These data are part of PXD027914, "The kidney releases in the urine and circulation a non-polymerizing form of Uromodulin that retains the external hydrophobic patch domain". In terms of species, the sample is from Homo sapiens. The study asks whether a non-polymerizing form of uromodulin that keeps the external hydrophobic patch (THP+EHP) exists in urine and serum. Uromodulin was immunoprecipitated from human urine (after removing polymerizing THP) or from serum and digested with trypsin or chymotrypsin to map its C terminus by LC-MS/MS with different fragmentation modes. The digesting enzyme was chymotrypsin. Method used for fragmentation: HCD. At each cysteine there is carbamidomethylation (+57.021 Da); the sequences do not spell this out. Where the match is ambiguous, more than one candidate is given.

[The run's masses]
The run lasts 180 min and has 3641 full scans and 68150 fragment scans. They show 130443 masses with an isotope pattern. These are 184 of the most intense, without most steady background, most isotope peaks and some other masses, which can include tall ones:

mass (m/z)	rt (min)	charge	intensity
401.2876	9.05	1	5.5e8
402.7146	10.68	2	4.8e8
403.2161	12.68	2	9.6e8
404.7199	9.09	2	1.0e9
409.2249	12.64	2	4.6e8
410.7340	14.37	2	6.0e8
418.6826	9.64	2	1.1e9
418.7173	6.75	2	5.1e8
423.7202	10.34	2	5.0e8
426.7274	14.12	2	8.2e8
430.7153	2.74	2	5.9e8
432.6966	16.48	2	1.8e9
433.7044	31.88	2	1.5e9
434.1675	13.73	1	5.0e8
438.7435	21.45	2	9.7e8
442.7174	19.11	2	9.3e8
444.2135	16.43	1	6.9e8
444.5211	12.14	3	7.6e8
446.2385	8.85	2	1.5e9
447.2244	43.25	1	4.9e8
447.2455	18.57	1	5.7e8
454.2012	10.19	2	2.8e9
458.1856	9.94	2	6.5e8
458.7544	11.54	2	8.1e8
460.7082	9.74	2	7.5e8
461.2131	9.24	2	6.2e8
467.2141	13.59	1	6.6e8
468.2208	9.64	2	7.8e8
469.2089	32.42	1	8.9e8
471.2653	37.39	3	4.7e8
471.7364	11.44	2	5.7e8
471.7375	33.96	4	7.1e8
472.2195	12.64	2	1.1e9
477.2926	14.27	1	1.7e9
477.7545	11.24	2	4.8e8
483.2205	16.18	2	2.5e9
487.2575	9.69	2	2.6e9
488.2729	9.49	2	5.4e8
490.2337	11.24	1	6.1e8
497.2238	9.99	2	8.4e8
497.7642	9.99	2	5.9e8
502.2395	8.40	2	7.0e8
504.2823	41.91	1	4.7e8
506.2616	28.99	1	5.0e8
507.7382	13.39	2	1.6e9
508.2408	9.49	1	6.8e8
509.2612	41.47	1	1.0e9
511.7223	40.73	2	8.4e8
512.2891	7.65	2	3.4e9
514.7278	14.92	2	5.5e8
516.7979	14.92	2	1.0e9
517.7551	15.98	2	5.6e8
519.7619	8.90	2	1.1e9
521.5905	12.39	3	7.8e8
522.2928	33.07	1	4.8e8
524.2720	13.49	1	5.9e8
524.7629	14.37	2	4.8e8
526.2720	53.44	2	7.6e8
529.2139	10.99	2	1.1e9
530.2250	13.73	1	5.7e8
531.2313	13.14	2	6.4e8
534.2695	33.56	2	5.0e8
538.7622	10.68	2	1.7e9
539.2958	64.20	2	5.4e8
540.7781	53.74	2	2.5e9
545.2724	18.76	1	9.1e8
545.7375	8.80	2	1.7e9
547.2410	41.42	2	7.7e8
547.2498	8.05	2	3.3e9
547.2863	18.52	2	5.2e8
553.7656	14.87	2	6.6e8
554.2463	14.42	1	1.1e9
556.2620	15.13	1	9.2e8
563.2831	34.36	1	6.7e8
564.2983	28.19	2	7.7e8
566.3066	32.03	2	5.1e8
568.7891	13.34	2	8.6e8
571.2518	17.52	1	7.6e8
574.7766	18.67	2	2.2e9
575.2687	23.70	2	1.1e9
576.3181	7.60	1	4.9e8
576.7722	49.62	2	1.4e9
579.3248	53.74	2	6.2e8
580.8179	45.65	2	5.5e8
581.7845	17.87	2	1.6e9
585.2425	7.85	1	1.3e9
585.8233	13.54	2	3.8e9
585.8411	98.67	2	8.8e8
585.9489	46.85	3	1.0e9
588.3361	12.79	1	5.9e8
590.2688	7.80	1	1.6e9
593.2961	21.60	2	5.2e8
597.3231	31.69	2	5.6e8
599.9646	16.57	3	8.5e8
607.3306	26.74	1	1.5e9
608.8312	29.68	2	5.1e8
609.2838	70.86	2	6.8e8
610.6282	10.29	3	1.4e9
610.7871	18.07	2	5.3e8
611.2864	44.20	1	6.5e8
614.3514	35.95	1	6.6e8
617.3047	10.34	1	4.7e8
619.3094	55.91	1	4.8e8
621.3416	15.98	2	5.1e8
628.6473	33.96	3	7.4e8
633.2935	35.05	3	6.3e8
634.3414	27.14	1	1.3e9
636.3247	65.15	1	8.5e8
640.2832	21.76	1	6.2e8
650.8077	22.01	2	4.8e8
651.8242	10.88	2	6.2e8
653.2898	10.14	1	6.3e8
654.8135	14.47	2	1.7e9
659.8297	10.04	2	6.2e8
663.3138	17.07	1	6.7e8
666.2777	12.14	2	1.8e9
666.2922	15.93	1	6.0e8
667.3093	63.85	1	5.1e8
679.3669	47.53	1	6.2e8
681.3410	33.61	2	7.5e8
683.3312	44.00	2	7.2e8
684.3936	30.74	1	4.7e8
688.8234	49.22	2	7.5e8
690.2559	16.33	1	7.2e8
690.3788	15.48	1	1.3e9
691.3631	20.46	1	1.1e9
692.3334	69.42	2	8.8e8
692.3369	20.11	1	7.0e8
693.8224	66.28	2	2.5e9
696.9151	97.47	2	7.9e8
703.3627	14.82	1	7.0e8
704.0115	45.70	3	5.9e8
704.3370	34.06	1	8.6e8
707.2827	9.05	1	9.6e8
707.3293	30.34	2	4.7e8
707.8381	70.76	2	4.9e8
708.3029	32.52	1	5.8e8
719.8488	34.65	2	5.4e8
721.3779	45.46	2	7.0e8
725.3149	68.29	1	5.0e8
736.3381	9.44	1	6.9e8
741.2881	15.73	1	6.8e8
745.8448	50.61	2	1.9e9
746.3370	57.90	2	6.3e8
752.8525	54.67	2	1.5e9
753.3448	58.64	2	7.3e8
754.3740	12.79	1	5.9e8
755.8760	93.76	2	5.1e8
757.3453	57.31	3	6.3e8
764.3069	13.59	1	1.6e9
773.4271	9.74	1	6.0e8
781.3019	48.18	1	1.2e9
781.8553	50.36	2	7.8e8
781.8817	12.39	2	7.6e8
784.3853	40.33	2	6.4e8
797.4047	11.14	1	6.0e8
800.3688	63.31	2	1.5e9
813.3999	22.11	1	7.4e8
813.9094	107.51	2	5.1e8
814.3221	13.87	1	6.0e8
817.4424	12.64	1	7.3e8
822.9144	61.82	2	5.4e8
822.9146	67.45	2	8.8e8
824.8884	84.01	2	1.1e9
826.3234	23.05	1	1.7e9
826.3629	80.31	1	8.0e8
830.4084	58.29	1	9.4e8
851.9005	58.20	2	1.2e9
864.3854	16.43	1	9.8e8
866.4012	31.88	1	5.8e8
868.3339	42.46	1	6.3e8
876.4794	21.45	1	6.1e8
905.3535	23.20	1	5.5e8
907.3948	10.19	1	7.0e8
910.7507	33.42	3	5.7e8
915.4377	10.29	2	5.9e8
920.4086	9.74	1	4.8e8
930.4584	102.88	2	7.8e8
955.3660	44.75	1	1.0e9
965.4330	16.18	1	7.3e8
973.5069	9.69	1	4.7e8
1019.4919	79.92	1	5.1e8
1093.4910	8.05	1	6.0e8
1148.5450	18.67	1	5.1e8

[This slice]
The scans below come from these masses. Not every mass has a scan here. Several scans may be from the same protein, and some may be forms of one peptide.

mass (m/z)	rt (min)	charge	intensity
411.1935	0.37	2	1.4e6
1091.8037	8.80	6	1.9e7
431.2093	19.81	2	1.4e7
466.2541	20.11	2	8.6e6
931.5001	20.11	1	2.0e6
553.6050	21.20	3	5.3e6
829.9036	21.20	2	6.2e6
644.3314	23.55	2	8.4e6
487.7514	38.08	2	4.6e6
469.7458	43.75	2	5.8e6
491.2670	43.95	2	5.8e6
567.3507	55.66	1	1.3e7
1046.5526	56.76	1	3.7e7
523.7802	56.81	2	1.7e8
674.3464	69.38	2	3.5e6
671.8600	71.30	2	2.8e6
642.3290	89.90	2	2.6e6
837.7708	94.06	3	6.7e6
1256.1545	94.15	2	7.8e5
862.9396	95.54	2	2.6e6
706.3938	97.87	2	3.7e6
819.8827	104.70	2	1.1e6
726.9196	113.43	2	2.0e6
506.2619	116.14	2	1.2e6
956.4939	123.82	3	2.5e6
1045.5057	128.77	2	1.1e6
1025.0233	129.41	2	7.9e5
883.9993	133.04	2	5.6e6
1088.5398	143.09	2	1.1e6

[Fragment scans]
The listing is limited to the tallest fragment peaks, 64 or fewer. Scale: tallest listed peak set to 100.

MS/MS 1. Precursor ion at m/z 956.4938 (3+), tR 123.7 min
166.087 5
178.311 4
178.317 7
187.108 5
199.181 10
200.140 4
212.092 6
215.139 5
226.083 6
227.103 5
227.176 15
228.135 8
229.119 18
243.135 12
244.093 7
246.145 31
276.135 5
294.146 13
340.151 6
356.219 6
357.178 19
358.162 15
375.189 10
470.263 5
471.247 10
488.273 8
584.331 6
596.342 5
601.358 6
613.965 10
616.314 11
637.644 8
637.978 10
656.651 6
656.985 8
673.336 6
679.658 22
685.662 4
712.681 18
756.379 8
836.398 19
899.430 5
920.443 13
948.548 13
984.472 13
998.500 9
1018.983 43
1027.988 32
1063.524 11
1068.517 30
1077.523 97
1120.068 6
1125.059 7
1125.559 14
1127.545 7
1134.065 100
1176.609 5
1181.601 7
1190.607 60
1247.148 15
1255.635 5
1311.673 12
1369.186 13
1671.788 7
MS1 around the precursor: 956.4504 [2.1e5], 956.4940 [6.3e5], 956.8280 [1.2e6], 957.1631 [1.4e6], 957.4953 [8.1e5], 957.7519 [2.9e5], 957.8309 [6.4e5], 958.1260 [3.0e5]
Putative peptide: LKDCVGPEVEKACANPAAGSVILLENL
Confidence in the match: very strong, 99%
Also possible: -
Source protein: Phosphoglycerate kinase 1 (PGK1, P00558)
Fragment ions: b22++ 1134.065, b21++ 1077.523, b23++ 1190.607, b20-H2O++ 1018.983, b20++ 1027.988, y2 246.145, b21-H2O++ 1068.517, y3-H2O 357.178, b15++ 836.398, y2-NH3 229.119, b24++ 1247.148, IL internal 227.176, y3-NH3 358.162, b22-NH3++ 1125.559, b17++ 920.443, b19++ 984.472, y26-NH3++ 1369.186, b25++ 1311.673, LE internal 243.135, b5 616.314, y3 375.189, y4-NH3 471.247, IL-CO internal 199.181, b9 998.500, y4 488.273, y2-H2O 228.135, b15 1671.788, b22-H2O++ 1125.059, b10 1127.545, b23-H2O++ 1181.601, EN internal 244.093, LLE internal 356.219, y5-NH3 584.331, y5 601.358, EN-H2O internal 226.083, b6 673.336, y4-H2O 470.263, b11 1255.635, PE internal 227.103, SV internal 187.108, LE-CO internal 215.139, b8 899.430, KA internal 200.140

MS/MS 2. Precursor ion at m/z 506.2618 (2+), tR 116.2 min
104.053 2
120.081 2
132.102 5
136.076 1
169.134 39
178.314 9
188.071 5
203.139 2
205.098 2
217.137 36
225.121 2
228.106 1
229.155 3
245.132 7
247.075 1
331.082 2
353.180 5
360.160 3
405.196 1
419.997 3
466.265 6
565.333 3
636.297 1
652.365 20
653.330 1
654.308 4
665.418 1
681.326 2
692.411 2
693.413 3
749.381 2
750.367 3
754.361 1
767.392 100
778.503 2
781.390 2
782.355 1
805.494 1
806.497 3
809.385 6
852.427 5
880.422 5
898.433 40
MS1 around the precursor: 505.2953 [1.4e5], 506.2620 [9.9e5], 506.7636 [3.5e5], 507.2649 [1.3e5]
Putative peptide: none found

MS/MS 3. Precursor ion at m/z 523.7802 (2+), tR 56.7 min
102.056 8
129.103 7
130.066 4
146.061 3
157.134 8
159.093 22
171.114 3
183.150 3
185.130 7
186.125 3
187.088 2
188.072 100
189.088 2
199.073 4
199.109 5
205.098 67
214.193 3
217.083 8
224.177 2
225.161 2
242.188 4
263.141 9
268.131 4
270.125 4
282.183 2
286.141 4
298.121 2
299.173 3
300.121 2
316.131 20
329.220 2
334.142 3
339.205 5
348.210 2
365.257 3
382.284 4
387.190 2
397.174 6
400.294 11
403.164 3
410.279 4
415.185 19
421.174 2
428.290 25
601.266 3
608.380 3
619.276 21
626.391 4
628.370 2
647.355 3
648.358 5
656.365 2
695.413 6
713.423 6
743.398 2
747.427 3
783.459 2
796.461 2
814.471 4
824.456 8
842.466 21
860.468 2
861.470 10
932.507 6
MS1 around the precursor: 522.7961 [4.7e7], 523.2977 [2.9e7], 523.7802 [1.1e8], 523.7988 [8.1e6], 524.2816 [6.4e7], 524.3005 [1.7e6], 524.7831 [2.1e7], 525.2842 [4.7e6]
Putative peptide: KLSVPTSEW
Confidence in the match: very strong, 99%
Also possible: -
Fragment ions: y1 205.098, b4 428.290, immonium W 159.093, y5 619.276, b8 842.466, y2-H2O 316.131, PTSE internal 415.185, a4 400.294, b8-H2O 824.456, immonium E 102.056, SE internal 217.083, b7-H2O 695.413, b7 713.423, PT internal 199.109, PTS-H2O internal 268.131, a8 814.471, PTS internal 286.141, b6 626.391, b4-H2O 410.279, SE-H2O internal 199.073, b2 242.188, b6-H2O 608.380, y3-H2O 403.164, PT-CO internal 171.114, y2 334.142, y5-H2O 601.266, a2 214.193, b3 329.220, y3 421.174, TS internal 189.088, b2-NH3 225.161, y1-H2O 187.088, b2-H2O 224.177, b7-H2O++ 348.210

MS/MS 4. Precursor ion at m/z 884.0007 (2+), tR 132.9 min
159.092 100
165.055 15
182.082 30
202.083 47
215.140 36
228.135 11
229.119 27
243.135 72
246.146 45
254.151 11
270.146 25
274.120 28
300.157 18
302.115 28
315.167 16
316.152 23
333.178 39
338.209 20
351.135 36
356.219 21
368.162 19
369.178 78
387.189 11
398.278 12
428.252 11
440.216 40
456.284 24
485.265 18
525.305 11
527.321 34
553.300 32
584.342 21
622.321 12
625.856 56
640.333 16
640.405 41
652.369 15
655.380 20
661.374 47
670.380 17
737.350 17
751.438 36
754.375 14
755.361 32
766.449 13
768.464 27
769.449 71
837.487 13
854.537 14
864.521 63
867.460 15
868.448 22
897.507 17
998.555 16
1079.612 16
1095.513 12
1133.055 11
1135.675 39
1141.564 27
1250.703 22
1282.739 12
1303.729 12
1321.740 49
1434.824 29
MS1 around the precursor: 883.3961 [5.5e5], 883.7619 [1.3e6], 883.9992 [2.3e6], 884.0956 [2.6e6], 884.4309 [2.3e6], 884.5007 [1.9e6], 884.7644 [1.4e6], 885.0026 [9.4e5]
Putative peptide: ELLEGKVLPGVDALSNI
Confidence in the match: very strong, 99%
Also possible: -
Source protein: Phosphoglycerate kinase 1 (PGK1, P00558)
Fragment ions: PGVD internal 369.178, b2 243.135, b7 769.449, b8-H2O 864.521, b12++ 625.856, b13 1321.740, b13++ 661.374, SN internal 202.083, y2 246.146, PGVDA internal 440.216, y3 333.178, b11 1135.675, a2 215.140, b7-H2O 751.438, PGVDAL internal 553.300, b14 1434.824, y2-NH3 229.119, y3-NH3 316.152, b12 1250.703, y9-NH3 868.448, b3 356.219, b3-H2O 338.209, b4 485.265, LEG internal 300.157, b6 670.380, y10 998.555, y3-H2O 315.167, y11-H2O 1079.612, y9-H2O 867.460, b6-H2O 652.369, y13 1282.739, b13-H2O 1303.729, GKVL internal 398.278, PGV internal 254.151, DALS internal 387.189, y4-H2O 428.252, y2-H2O 228.135

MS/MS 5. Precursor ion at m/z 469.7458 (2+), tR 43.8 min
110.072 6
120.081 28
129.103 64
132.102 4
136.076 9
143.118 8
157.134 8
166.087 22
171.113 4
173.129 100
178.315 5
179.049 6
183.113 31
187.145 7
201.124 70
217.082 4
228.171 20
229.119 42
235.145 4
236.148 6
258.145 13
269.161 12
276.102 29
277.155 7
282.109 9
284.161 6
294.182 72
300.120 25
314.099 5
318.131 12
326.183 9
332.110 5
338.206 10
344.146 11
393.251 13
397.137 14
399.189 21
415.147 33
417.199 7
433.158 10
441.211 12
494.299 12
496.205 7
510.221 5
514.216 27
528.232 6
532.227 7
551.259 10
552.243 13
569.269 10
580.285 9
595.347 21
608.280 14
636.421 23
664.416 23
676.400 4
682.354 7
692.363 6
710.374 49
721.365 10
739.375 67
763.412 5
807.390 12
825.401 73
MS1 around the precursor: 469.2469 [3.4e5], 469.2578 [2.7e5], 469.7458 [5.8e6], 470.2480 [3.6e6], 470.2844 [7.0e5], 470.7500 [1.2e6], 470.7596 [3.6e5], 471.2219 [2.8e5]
Putative peptide: LDDTTVKF
Confidence in the match: strong, 95%
Also possible: -
Source protein: Ras-related protein Rab-5A (RAB5A, P20339) (or a close relative)
Fragment ions: y7 825.401, y2 294.182, a2 201.124, y6 710.374, b2 229.119, immonium F 120.081, DTT-H2O internal 300.120, y1 166.087, y5 595.347, y3 393.251, y4 494.299, y7-H2O 807.390, DTT internal 318.131, b3 344.146, DDTT internal 433.158, DTTV internal 417.199, y2-NH3 277.155, y6-H2O 692.363, b5-H2O 528.232, DDT-H2O internal 314.099, DDT internal 332.110

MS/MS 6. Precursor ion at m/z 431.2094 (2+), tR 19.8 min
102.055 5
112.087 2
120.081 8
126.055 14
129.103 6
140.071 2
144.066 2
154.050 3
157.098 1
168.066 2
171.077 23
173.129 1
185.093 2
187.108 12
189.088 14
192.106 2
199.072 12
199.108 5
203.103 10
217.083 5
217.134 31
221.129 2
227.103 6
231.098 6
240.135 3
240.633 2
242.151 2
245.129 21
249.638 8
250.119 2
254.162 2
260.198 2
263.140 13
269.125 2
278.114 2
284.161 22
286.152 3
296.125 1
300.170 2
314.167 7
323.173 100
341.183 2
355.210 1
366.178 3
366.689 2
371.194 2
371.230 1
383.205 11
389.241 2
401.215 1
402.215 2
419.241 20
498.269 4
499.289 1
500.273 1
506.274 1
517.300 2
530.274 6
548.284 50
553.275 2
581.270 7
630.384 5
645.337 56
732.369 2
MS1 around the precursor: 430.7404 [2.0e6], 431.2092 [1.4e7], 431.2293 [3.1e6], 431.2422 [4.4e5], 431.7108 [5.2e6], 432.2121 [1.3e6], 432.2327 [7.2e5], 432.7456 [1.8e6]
Putative peptide: ESPERPF
Confidence in the match: very strong, 99%
Also possible: -
Source protein: Phosphoglycerate kinase 1 (PGK1, P00558)
Fragment ions: y5++ 323.173, y5 645.337, y4 548.284, y2-H2O 245.129, y3 419.241, a2 189.088, y2 263.140, b2-H2O 199.072, PER internal 383.205, immonium F 120.081, b5-H2O 581.270, y5-H2O++ 314.167, PE internal 227.103, y4-H2O 530.274, PE-CO internal 199.108, a1 102.055, b2 217.083, ER internal 286.152, y6 732.369, RP internal 254.162, y3-NH3 402.215, SP internal 185.093, immonium R-NH3 112.087, y6++ 366.689, b3-H2O 296.125, SP-CO internal 157.098

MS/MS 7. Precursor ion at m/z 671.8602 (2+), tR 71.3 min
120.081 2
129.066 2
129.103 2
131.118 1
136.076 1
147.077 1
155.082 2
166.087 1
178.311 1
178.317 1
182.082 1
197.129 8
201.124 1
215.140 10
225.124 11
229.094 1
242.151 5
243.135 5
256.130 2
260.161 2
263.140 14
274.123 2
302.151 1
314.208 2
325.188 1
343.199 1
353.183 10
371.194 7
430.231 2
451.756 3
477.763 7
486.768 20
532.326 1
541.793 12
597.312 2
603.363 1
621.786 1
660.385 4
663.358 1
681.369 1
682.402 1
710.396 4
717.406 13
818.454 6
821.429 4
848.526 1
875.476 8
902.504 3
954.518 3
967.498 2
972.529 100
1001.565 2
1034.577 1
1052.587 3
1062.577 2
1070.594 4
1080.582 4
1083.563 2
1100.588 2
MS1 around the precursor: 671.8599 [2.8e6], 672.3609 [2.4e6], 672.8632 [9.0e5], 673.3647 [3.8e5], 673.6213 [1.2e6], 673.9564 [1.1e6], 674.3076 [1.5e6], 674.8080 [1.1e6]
Putative peptide: ELQPGTGGARIPF
Confidence in the match: very strong, 99%
Also possible: -
Source protein: Protocadherin alpha-4 (PCDHA4, Q9UN74) (or a close relative)
Fragment ions: y10 972.529, y10++ 486.768, y2 263.140, y7 717.406, y11-H2O++ 541.793, b2-H2O 225.124, b3-H2O 353.183, a2 215.140, y9 875.476, b3 371.194, y10-H2O++ 477.763, y8 818.454, b2 243.135, LQ internal 242.151, y6 660.385, b11 1080.582, y10-H2O 954.518, a11 1052.587, y11 1100.588, PGT internal 256.130, immonium F 120.081, GA internal 129.066, PG internal 155.082, b11-H2O 1062.577, b10 967.498, y11-NH3 1083.563, y4 532.326, y1 166.087, y5 603.363, a3 343.199

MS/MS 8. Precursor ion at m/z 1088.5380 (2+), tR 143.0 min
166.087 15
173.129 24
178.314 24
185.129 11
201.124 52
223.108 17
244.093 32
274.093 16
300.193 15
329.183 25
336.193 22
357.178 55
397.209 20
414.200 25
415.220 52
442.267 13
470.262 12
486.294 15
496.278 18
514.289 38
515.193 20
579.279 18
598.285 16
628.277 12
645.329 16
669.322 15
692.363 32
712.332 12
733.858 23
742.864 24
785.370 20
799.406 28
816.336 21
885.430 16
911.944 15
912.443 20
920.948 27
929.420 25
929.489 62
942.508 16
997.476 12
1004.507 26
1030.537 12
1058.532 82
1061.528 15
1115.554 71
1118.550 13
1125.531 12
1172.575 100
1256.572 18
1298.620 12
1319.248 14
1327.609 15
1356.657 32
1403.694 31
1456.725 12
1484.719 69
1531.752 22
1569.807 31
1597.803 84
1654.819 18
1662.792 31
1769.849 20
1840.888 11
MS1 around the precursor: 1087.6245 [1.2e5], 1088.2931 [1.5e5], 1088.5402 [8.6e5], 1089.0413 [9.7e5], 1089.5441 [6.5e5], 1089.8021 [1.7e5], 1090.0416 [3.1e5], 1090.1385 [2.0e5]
Putative peptide: SLVDVMQREGGPSQIGDALGF
Confidence in the match: very strong, 99%
Also possible: -
Source protein: von Willebrand factor (VWF, P04275)
Fragment ions: b11 1172.575, b15 1597.803, b9 1058.532, b10 1115.554, b14 1484.719, b8 929.489, IGDA internal 357.178, b4 415.220, b2 201.124, b5 514.289, b13 1356.657, y7 692.363, EGG internal 244.093, y16 1662.792, y14 1403.694, a15 1569.807, b15++ 799.406, b18++ 920.948, y10 1004.507, QIGD internal 414.200, SQI internal 329.183, a2 173.129, b14++ 742.864, b14-H2O++ 733.858, y15 1531.752, y3 336.193, b4-H2O 397.209, b18-H2O++ 13C 912.443, b17 1769.849, y6 579.279, b16 1654.819, b5-H2O 496.278, y2 223.108, b6 645.329, b17++ 885.430, PSQIGD internal 598.285, y1 166.087, a5 486.294, b3 300.193, y11 1061.528, b18-H2O++ 911.944, y12 1118.550, a9 1030.537, a14 1456.725, AL internal 185.129, b18 1840.888

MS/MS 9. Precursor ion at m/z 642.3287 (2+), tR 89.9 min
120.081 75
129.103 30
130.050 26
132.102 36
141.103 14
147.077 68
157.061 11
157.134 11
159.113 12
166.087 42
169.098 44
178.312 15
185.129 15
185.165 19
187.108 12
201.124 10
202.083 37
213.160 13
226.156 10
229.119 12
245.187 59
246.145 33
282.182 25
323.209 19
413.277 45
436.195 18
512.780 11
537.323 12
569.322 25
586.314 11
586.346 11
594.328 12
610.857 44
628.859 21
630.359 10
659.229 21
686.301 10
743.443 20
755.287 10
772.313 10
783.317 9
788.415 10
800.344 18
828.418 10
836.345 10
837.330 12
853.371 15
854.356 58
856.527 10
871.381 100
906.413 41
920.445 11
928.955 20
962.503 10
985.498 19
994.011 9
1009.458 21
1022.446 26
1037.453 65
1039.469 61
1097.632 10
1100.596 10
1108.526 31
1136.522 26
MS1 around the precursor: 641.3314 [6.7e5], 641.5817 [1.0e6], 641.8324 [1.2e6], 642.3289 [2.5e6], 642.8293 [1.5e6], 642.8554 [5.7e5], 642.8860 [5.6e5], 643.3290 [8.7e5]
Putative peptide: VLDENDNAPALL
Confidence in the match: very strong, 98%
Also possible: -
Source protein: Protocadherin alpha-4 (PCDHA4, Q9UN74) (or a close relative)
Fragment ions: b8 871.381, b10 1039.469, y2 245.187, b8-NH3 854.356, y4 413.277, y1 132.102, b10-NH3 1022.446, PAL internal 282.182, a2 185.165, b7 800.344, b8-H2O 853.371, b2 213.160, b6 686.301, b7-NH3 783.317

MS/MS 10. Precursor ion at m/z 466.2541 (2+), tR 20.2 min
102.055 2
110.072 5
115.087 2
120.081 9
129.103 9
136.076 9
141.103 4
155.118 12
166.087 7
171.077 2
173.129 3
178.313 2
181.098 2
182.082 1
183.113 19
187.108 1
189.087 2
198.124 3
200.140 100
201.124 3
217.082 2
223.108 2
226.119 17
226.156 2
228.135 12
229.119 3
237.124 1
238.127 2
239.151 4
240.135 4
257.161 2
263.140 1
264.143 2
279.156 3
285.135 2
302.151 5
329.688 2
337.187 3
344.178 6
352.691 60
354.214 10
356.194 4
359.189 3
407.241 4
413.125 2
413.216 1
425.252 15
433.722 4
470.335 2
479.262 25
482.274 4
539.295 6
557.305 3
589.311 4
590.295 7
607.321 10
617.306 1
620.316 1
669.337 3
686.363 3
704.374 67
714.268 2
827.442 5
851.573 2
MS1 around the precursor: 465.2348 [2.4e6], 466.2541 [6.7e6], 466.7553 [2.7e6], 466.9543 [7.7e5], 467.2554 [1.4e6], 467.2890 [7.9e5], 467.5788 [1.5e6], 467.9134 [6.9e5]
Putative peptide: NLPQKAGGF
Confidence in the match: very strong, 99%
Also possible: -
Source protein: Phosphoglycerate kinase 1 (PGK1, P00558)
Fragment ions: a2 200.140, y7 704.374, y7++ 352.691, y5 479.262, PQ internal 226.119, PQKA internal 425.252, b2 228.135, y6 607.321, PQK internal 354.214, immonium F 120.081, y1 166.087, y6-NH3 590.295, PQKAGG internal 539.295, y7-NH3++ 344.178, PQKAG internal 482.274, y5++ 240.135, PQ-CO internal 198.124, y2 223.108, QK internal 257.161

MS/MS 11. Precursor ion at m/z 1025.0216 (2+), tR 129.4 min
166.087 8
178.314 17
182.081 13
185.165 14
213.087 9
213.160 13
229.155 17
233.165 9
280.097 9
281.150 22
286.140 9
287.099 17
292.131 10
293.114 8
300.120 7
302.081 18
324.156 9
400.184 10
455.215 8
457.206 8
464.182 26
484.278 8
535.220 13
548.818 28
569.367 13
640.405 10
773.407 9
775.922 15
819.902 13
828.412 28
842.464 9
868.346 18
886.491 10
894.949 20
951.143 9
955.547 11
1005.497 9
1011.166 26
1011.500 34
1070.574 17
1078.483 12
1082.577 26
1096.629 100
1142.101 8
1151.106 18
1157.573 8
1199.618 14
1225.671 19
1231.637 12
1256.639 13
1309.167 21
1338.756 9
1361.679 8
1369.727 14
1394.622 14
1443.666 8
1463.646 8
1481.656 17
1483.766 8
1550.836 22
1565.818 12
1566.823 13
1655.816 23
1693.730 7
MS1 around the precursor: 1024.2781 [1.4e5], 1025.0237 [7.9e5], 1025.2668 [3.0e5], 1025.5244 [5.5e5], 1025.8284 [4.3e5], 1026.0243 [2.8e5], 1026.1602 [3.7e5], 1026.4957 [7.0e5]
Putative peptide: VIKLN[Deamidated]ASDLDEGLNGDIVY
Confidence in the match: very strong, 98%
Also possible: -
Source protein: Protocadherin alpha-4 (PCDHA4, Q9UN74)
Fragment ions: b16++ 828.412, b16 1655.816, y2 281.150, NGD internal 287.099, b10 1070.574, b11 1199.618, b13 1369.727, a2 185.165, b12 1256.639, b5 569.367, b2 213.160, b16-NH3++ 819.902, y1 182.081, b9 955.547, b6 640.405, LNGD internal 400.184, b8 842.464, GDI internal 286.140, b14 1483.766, y14-NH3 1463.646

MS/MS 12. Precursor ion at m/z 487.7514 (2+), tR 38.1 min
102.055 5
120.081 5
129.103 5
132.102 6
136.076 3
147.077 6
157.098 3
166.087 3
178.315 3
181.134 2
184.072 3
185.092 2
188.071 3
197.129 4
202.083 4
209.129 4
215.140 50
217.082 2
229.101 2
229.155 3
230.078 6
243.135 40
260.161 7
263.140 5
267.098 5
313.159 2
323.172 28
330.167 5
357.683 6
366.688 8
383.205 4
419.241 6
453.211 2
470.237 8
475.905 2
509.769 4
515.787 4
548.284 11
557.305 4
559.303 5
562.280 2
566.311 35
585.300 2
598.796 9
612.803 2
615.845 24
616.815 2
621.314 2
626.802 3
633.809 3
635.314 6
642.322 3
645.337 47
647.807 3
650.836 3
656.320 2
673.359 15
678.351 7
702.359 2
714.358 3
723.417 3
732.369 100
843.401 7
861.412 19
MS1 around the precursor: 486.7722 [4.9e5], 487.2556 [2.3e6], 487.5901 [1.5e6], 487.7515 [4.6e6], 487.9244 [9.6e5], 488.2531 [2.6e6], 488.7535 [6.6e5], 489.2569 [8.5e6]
Compared with scan 6, the neutral mass is about 113.08 Da heavier. Recurring here: that scan's y2, y3, y4, y5, y5++, y6 and y6++. Moved by the same mass: that scan's b2 to 330.167 (b3 here).
Putative peptide: LESPERPF
Confidence in the match: very strong, 99%
Also possible: -
Source protein: Phosphoglycerate kinase 1 (PGK1, P00558)
Fragment ions: y6 732.369, a2 215.140, y5 645.337, b2 243.135, y5++ 323.172, y7 861.412, y4 548.284, y6++ 366.688, SPER internal 470.237, y7-H2O 843.401, y3 419.241, y6-H2O++ 357.683, immonium E 102.055, b3 330.167, y2 263.140, immonium F 120.081, PER internal 383.205, y6-H2O 714.358, y1 166.087, SP-CO internal 157.098, SP internal 185.092, ES internal 217.082

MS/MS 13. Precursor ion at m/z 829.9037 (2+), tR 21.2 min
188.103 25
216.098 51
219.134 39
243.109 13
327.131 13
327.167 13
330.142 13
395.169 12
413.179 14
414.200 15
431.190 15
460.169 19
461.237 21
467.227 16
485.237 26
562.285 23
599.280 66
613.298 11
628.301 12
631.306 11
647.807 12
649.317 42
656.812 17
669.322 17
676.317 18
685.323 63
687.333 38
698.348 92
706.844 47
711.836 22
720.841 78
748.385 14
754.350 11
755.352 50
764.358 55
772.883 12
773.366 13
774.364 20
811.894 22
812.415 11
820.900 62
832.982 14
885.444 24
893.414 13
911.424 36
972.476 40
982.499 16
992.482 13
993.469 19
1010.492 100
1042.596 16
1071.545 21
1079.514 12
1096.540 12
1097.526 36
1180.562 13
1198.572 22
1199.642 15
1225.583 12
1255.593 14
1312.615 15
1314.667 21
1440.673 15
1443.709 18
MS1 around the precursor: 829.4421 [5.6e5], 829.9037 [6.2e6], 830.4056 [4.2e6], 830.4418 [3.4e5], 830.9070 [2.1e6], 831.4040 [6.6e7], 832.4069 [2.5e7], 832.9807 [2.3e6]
Putative peptide: NTEDKVSHVSTGGGASL
Confidence in the match: very strong, 99%
Also possible: -
Source protein: Phosphoglycerate kinase 1 (PGK1, P00558) (or a close relative)
Fragment ions: b9 1010.492, b15++ 720.841, b14++ 685.323, parent-H2O++ 820.900, b16++ 764.358, b2 216.098, b16-H2O++ 755.352, y8 649.317, y11 972.476, y2 219.134, b6 687.333, b8 911.424, b10 1097.526, a2 188.103, y10 885.444, y7 562.285, b15-H2O++ 711.836, b11 1198.572, y14 1314.667, y12 1071.545, y6 461.237, b7 774.364, b4 460.169, b9-NH3 993.469, b14-H2O++ 676.317, y15 1443.709, b6-H2O 669.322, b13++ 656.812, a9 982.499, b13 1312.615, b15 1440.673, y13 1199.642, y9 748.385, b12 1255.593, b9-H2O 992.482, b8-H2O 893.414, b11-H2O 1180.562, GGGA internal 243.109, b3-H2O 327.131, b10-H2O 1079.514, b13-H2O++ 647.807, y16++ 772.883, b12++ 628.301, y8-H2O 631.306

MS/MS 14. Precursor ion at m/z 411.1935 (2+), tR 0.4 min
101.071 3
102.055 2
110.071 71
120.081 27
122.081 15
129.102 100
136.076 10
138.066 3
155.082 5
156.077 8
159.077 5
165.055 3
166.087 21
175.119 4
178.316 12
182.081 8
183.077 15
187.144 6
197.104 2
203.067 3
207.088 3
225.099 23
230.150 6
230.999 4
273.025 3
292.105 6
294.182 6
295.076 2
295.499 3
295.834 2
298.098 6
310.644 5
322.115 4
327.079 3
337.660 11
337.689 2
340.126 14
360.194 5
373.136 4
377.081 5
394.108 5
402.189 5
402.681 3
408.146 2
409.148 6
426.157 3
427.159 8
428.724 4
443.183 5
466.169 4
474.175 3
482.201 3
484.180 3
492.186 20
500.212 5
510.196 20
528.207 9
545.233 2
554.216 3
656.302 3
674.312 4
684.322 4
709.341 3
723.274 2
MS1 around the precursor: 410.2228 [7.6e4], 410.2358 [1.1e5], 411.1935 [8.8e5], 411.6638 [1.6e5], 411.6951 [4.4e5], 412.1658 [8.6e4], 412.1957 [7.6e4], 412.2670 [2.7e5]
Putative peptide: HSN[Deamidated]STKF
Confidence in the match: very strong, 99%
Also possible: -
Source protein: Transmembrane emp24 domain-containing protein 9 (TMED9, Q9BVK6)
Fragment ions: immonium H 110.071, immonium F 120.081, b2 225.099, y1 166.087, b5-H2O 510.196, b3 340.126, b5 528.207, b4 427.159, b4-H2O 409.148, y2 294.182, TK internal 230.150, a5 500.212, parent-H2O++ 402.189, y6 684.322, b3-H2O 322.115, parent-NH3++ 402.681, SN[Deamidated] internal 203.067, b6 656.302, b2-H2O 207.088, a2 197.104

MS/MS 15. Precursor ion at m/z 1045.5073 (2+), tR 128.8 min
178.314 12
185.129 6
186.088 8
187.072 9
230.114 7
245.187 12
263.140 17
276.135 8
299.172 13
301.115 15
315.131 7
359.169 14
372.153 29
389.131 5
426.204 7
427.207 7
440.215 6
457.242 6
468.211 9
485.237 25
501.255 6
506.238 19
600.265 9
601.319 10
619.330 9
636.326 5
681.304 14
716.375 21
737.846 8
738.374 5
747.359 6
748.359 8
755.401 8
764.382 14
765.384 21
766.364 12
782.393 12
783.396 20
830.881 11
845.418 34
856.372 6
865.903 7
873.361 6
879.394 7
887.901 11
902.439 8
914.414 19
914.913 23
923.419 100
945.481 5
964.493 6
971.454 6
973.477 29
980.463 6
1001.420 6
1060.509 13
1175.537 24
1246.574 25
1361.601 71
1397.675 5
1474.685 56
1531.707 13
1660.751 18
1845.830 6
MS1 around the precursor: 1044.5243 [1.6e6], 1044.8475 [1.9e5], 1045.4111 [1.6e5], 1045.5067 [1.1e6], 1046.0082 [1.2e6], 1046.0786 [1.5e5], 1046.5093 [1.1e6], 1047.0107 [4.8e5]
Putative peptide: DSRFPLEGASDADIGENALL
Confidence in the match: very strong, 99%
Also possible: -
Source protein: Protocadherin alpha-4 (PCDHA4, Q9UN74) (or a close relative)
Fragment ions: b18++ 923.419, b13 1361.601, b14 1474.685, b7 845.418, GENA internal 372.153, b9 973.477, b12 1246.574, b11 1175.537, b18-NH3++ 914.913, b6 716.375, b4 506.238, b18-H2O++ 914.414, b16 1660.751, GEN internal 301.115, b13++ 681.304, b3 359.169, b15 1531.707, NAL internal 299.172, b10 1060.509, b15++ 766.364, y2 245.187, b17++ 887.901, b16++ 830.881, EG internal 187.072, NA internal 186.088, b14++ 737.846, b8 902.439, b17-NH3++ 879.394, ENA internal 315.131, b18 1845.830, b19-NH3++ 971.454, AL internal 185.129, SDAD internal 389.131, a9 945.481

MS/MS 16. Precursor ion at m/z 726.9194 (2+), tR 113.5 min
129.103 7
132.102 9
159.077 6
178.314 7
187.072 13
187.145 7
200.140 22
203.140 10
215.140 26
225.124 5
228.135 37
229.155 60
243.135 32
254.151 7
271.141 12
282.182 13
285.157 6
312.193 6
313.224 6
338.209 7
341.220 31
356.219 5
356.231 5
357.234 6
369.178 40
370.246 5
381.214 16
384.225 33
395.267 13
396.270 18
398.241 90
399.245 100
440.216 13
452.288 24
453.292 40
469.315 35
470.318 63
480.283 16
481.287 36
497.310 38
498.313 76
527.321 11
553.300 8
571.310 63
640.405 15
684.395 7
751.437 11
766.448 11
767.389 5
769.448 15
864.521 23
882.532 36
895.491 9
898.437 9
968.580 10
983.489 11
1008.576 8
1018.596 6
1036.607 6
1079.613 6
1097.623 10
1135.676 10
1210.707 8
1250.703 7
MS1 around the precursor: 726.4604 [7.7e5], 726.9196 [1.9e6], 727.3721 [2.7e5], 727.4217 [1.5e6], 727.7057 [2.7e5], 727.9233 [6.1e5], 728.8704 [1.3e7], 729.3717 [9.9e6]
Against scan 4, this peptide measures about 314.16 Da lighter. Recurring here: that scan's b2, b3, b7, b11 and b12. Shifted by that mass: scan 4's y10 to 684.395 (y7 here), y13 to 968.580 (y10 here).
Putative peptide: ELLEGKVLPGVDAL
Confidence in the match: very strong, 99%
Also possible: -
Source protein: Phosphoglycerate kinase 1 (PGK1, P00558)
Fragment ions: y6 571.310, PGVD internal 369.178, b8 882.532, b9-H2O++ 481.287, b2 243.135, a2 215.140, b8-H2O 864.521, b7 769.448, PGVDA internal 440.216, b7-H2O 751.437, y2 203.140, y10 968.580, b11 1135.676, y11 1097.623, y1 132.102, y12 1210.707, y6-H2O 553.300, b3-H2O 338.209, PGV internal 254.151, b12 1250.703, y7 684.395, b10-H2O 1018.596, y11-H2O 1079.613, b10 1036.607, b3 356.219, b2-H2O 225.124

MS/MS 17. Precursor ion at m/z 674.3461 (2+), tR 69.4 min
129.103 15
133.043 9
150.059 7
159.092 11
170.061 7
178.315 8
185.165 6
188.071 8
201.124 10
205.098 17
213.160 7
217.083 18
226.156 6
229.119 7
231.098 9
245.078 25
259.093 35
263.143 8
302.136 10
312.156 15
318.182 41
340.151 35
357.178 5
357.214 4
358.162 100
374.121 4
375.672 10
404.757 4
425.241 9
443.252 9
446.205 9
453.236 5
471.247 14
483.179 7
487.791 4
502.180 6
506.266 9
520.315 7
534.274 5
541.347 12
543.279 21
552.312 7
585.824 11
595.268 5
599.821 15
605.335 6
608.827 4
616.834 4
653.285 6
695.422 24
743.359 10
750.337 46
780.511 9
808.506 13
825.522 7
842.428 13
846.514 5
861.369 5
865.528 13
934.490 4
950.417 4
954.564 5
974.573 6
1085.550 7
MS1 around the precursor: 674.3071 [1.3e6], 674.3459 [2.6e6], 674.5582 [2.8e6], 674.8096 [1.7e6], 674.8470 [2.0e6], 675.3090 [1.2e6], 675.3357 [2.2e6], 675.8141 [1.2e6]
Putative peptide: DEEGAKIVKDLM
Confidence in the match: moderate, 80%
Also possible: DEEGAKIVKDIM - very weak, 15%
These differ only by I and L, which have the same mass.
Source protein: Phosphoglycerate kinase 1 (PGK1, P00558) (or a close relative)
Fragment ions for the first candidate: b2 245.078, b10++ 543.279, a2 217.083, b11++ 599.821, b8 842.428, b7 743.359, y4 506.266, y2 263.143, y10++ 552.312, y1 150.059, b10 1085.550, y9 974.573, b5 502.180, y5 605.335, y7 846.514, b10-H2O++ 534.274, b3 374.121, y9++ 487.791, KDL internal 357.214, y11++ 616.834

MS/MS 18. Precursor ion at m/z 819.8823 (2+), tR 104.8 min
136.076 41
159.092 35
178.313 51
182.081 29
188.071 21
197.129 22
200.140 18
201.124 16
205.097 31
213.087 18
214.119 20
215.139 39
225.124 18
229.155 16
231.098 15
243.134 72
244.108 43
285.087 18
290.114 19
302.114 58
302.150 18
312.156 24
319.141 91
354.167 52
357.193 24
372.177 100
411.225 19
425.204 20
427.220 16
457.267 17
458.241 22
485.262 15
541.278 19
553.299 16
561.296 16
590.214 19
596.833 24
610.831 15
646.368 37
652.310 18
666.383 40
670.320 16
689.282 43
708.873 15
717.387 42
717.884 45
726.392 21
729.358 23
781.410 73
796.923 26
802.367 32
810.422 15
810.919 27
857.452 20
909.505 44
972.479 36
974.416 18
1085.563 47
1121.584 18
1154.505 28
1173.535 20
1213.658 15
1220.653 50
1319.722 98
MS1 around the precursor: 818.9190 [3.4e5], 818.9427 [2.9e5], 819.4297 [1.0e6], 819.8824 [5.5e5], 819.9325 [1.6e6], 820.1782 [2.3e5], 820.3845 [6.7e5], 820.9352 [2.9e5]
Putative peptide: IEEIPDETM[Oxidation]VIGNY
Confidence in the match: strong, 90%
Also possible: -
Source protein: Transmembrane emp24 domain-containing protein 9 (TMED9, Q9BVK6) (or a close relative)
Fragment ions: b3 372.177, b2 243.134, b3-H2O 354.167, PDETM[Oxidation]V internal 689.282, immonium Y 136.076, a2 215.139, y1 182.081, y10 1154.505, b10 1173.535, PDETM[Oxidation] internal 590.214, b2-H2O 225.124, a4 457.267, b4 485.262

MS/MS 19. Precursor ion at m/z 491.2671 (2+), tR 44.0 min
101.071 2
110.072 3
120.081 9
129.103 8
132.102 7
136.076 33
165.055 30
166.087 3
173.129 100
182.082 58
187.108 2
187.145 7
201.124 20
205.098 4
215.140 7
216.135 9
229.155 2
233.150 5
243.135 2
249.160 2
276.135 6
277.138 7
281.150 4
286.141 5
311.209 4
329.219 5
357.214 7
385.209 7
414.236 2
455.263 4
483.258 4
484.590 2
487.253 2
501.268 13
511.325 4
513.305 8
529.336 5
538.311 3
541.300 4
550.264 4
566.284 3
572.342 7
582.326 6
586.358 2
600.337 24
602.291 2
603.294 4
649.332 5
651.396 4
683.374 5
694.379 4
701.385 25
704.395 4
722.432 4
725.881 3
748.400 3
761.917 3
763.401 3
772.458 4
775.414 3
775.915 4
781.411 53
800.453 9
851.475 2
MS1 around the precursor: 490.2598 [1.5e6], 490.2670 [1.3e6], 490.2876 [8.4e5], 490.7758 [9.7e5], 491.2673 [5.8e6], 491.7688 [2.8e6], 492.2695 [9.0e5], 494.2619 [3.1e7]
Putative peptide: SLSKLGDVY
Confidence in the match: very strong, 99%
Also possible: -
Source protein: Phosphoglycerate kinase 1 (PGK1, P00558) (or a close relative)
Fragment ions: a2 173.129, y1 182.082, y7 781.411, immonium Y 136.076, b7 701.385, b2 201.124, SK internal 216.135, b8 800.453, LGDV internal 385.209, b7-H2O 683.374, b5 529.336, LSK internal 329.219, LGD internal 286.141, y6 694.379, b5-H2O 511.325, y2 281.150, LSK-H2O internal 311.209, a8 772.458, y7-H2O 763.401, y5 566.284, b6 586.358, KLGD internal 414.236

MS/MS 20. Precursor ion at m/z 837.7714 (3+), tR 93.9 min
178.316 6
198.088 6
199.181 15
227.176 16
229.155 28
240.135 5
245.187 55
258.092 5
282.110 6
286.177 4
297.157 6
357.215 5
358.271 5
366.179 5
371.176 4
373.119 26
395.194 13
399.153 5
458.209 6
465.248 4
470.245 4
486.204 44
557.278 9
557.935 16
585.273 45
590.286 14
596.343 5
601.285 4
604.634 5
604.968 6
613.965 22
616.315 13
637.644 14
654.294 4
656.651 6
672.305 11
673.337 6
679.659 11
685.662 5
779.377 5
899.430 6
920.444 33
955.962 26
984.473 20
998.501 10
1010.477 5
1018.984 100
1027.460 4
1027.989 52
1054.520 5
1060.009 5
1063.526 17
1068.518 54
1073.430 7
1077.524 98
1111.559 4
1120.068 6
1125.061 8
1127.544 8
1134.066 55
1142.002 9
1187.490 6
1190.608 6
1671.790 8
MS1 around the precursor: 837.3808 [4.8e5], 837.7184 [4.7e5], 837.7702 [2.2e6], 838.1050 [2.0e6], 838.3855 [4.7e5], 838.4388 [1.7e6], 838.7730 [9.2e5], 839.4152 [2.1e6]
Relative to scan 1, this peptide measures about 356.17 Da lighter. The peaks in common include that scan's b10, b15, b17++, b19++, b20++, b21++, b22++ and b23++. Shifted by that mass: scan 1's y5 to 245.187 (y2 here).
Putative peptide: LKDCVGPEVEKACANPAAGSVILL
Confidence in the match: very strong, 99%
Also possible: -
Source protein: Phosphoglycerate kinase 1 (PGK1, P00558)
Fragment ions: b20-H2O++ 1018.984, b21++ 1077.524, b22++ 1134.066, y2 245.187, b21-H2O++ 1068.518, b20++ 1027.989, b17++ 920.444, b18++ 955.962, b19++ 984.473, y2-H2O 227.176, b5 616.315, b9 998.501, b10 1127.544, b15 1671.790, b22-H2O++ 1125.061, PAAG internal 297.157, b8 899.430, b23++ 1190.608, b6 673.337, PAA internal 240.135, b3 357.215, b14++ 779.377, y3 358.271

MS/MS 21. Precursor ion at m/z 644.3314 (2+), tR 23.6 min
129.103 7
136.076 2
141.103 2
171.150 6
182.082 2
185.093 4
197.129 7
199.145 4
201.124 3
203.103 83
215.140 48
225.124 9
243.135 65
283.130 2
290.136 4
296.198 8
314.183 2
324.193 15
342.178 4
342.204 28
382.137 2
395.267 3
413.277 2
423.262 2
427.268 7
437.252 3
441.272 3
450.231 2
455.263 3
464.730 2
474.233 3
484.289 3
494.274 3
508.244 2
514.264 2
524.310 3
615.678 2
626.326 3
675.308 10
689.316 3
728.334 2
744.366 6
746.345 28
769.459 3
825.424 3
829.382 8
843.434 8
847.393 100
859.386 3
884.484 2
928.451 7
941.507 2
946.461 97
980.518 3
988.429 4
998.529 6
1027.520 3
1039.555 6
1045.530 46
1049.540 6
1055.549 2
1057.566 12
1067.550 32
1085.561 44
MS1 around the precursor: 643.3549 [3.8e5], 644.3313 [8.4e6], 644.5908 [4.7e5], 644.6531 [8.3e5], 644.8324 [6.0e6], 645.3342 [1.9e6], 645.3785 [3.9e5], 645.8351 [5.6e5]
Putative peptide: ELVVTARDGGSPS
Confidence in the match: very strong, 99%
Also possible: -
Source protein: Protocadherin alpha-4 (PCDHA4, Q9UN74) (or a close relative)
Fragment ions: y9 847.393, y10 946.461, y2 203.103, b2 243.135, a2 215.140, y11 1045.530, b11 1085.561, b11-H2O 1067.550, y8 746.345, b3 342.204, b3-H2O 324.193, a11 1057.566, y7 675.308, b2-H2O 225.124, y9-H2O 829.382, y10-H2O 928.451, VV-CO internal 171.150, b10 998.529, y3 290.136, VV internal 199.145, y2-H2O 185.093, VT internal 201.124, b7 769.459, b10-H2O 980.518, b5-H2O 524.310, b4 441.272, y11-H2O 1027.520, b4-H2O 423.262, y8-H2O 728.334, y10-H2O++ 464.730, a4 413.277, y11-H2O++ 514.264, b9 941.507, b8 884.484

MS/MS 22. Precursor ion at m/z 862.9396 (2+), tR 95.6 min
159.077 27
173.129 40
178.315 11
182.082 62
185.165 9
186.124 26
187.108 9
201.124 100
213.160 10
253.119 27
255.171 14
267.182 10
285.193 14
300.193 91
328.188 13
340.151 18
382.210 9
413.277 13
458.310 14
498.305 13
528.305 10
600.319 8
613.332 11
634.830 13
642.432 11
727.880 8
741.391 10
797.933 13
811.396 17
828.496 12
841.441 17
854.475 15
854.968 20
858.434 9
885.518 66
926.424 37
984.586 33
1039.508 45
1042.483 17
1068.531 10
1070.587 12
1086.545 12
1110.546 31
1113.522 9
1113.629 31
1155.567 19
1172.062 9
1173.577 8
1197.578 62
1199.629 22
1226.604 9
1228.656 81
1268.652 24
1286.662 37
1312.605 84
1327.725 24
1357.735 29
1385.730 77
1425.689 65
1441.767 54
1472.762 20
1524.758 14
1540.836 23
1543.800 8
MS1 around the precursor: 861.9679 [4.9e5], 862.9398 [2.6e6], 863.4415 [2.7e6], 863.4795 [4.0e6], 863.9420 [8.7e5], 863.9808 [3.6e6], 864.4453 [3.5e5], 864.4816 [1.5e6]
Putative peptide: SLVLDSALDRESVSAY
Confidence in the match: very strong, 99%
Also possible: -
Source protein: Protocadherin alpha-4 (PCDHA4, Q9UN74) (or a close relative)
Fragment ions: b2 201.124, b3 300.193, y12 1312.605, b13 1385.730, y13 1425.689, y1 182.082, y11 1197.578, y9 1039.508, a2 173.129, b12 1286.662, y8 926.424, y10 1110.546, a13 1357.735, SA internal 159.077, y2 253.119, b12-H2O 1268.652, b11 1199.629, b14 1472.762, y3 340.151, y7 811.396, y14 1524.758, VLD internal 328.188, b4 413.277, b12-H2O++ 634.830, b10 1070.587, LV internal 213.160, b5 528.305, SV internal 187.108, LV-CO internal 185.165, b15 1543.800, b14-H2O++ 727.880, b11++ 600.319
Further peaks fit a co-eluting peptide: GKVNVDEVGGEALGRLL, charge 2, m/z 863.48; its peaks: b2 186.124, b3 285.193, y4 458.310, b5 498.305, b6 613.332, y6 642.432, y8 828.496, b8 841.441, y9 885.518, y10 984.586, y11 1113.629, b12 1155.567, y12 1228.656, y13 1327.725, y14 1441.767, y15 1540.836

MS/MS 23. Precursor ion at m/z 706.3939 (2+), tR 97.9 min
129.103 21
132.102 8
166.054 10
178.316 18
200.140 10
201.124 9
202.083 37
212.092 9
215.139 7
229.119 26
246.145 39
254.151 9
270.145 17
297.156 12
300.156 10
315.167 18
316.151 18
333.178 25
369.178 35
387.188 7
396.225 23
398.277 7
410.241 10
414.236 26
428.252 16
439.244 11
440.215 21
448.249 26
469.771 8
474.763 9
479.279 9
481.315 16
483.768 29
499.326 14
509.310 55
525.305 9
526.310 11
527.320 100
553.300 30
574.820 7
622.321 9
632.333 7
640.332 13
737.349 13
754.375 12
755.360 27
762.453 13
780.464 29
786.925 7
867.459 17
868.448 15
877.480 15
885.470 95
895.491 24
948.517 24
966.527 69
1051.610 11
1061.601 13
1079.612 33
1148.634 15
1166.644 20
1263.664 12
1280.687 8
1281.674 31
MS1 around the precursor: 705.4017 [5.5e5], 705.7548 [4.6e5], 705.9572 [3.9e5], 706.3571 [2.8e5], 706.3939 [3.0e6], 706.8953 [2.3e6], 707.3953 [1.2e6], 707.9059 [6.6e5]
Against scan 4, this peptide measures about 355.21 Da lighter. Recurring here: that scan's y2 and y3. Shifted by that mass, divided by the ion's charge: that scan's b6 to 315.167 (b3 here), b7 to 414.236 (b4 here), b11 to 780.464 (b8 here), b12 to 895.491 (b9 here), b12++ to 448.249 (b9++ here).
Putative peptide: EGKVLPGVDALSNI
Confidence in the match: very strong, 99%
Also possible: -
Source protein: Phosphoglycerate kinase 1 (PGK1, P00558)
Fragment ions: b5 527.320, y9 885.470, b10 966.527, b5-H2O 509.310, y2 246.145, SN internal 202.083, PGVD internal 369.178, b11 1079.612, PGVDAL internal 553.300, b8 780.464, b10++ 483.768, b9++ 448.249, y2-NH3 229.119, b4 414.236, y3 333.178, b9 895.491, b10-H2O 948.517, b4-H2O 396.225, PGVDA internal 440.215, b12 1166.644, b3 315.167, y3-NH3 316.151, y9-H2O 867.459, y4-H2O 428.252, b9-H2O 877.480, b12-H2O 1148.634, y9-NH3 868.448, a5 499.326, b11-H2O 1061.601, b8-H2O 762.453, b13-NH3 1263.664, b3-H2O 297.156, b9-H2O++ 439.244, a11 1051.610, DAL internal 300.156, LS internal 201.124, PGV internal 254.151, b10-H2O++ 474.763, y1 132.102, b13 1280.687, DALS internal 387.188, y6 632.333, b12-H2O++ 574.820, GKVL internal 398.277

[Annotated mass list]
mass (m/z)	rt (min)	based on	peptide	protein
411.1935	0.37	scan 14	HSN[Deamidated]STKF	TMED9
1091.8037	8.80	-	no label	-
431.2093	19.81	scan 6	ESPERPF	PGK1
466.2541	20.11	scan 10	NLPQKAGGF	PGK1
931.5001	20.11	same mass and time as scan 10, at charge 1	NLPQKAGGF	PGK1
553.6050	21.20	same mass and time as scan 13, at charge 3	NTEDKVSHVSTGGGASL	PGK1 (or a close relative)
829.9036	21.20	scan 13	NTEDKVSHVSTGGGASL	PGK1 (or a close relative)
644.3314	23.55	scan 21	ELVVTARDGGSPS	PCDHA4 (or a close relative)
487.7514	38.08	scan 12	LESPERPF	PGK1
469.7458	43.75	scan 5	LDDTTVKF	RAB5A (or a close relative)
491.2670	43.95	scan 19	SLSKLGDVY	PGK1 (or a close relative)
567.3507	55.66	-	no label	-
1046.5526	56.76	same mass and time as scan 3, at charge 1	KLSVPTSEW	-
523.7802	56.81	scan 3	KLSVPTSEW	-
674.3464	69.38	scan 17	DEEGAKIVKDLM (I or L uncertain)	PGK1 (or a close relative)
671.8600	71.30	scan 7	ELQPGTGGARIPF	PCDHA4 (or a close relative)
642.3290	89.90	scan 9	VLDENDNAPALL	PCDHA4 (or a close relative)
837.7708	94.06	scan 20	LKDCVGPEVEKACANPAAGSVILL	PGK1
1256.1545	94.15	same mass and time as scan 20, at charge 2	LKDCVGPEVEKACANPAAGSVILL	PGK1
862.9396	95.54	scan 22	SLVLDSALDRESVSAY	PCDHA4 (or a close relative)
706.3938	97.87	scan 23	EGKVLPGVDALSNI	PGK1
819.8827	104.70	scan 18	IEEIPDETM[Oxidation]VIGNY	TMED9 (or a close relative)
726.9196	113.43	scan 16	ELLEGKVLPGVDAL	PGK1
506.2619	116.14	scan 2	no label	-
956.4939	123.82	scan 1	LKDCVGPEVEKACANPAAGSVILLENL	PGK1
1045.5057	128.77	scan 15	DSRFPLEGASDADIGENALL	PCDHA4 (or a close relative)
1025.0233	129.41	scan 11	VIKLN[Deamidated]ASDLDEGLNGDIVY	PCDHA4
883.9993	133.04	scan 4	ELLEGKVLPGVDALSNI	PGK1
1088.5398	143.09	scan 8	SLVDVMQREGGPSQIGDALGF	VWF

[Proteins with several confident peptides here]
- Scans 1, 4, 6, 10, 12, 13, 16, 17, 19, 20 and 23: 11 peptides of Phosphoglycerate kinase 1 (PGK1, P00558). These scans cover residues 96-122, 153-161, 180-188, 201-208, 259-270 and 384-417 of its 417 residues. 3 of the peptides could also come from a close relative.
- Scans 7, 9, 11, 15, 21 and 22: 6 peptides of Protocadherin alpha-4 (PCDHA4, Q9UN74). These scans cover residues 149-168, 261-279, 406-434, 555-566 and 610-622 of its 947 residues. 5 of the peptides could also come from a close relative.
- Scans 14 and 18: 2 peptides of Transmembrane emp24 domain-containing protein 9 (TMED9, Q9BVK6). These scans cover residues 51-64 and 123-129 of its 235 residues. 1 of the peptides could also come from a close relative.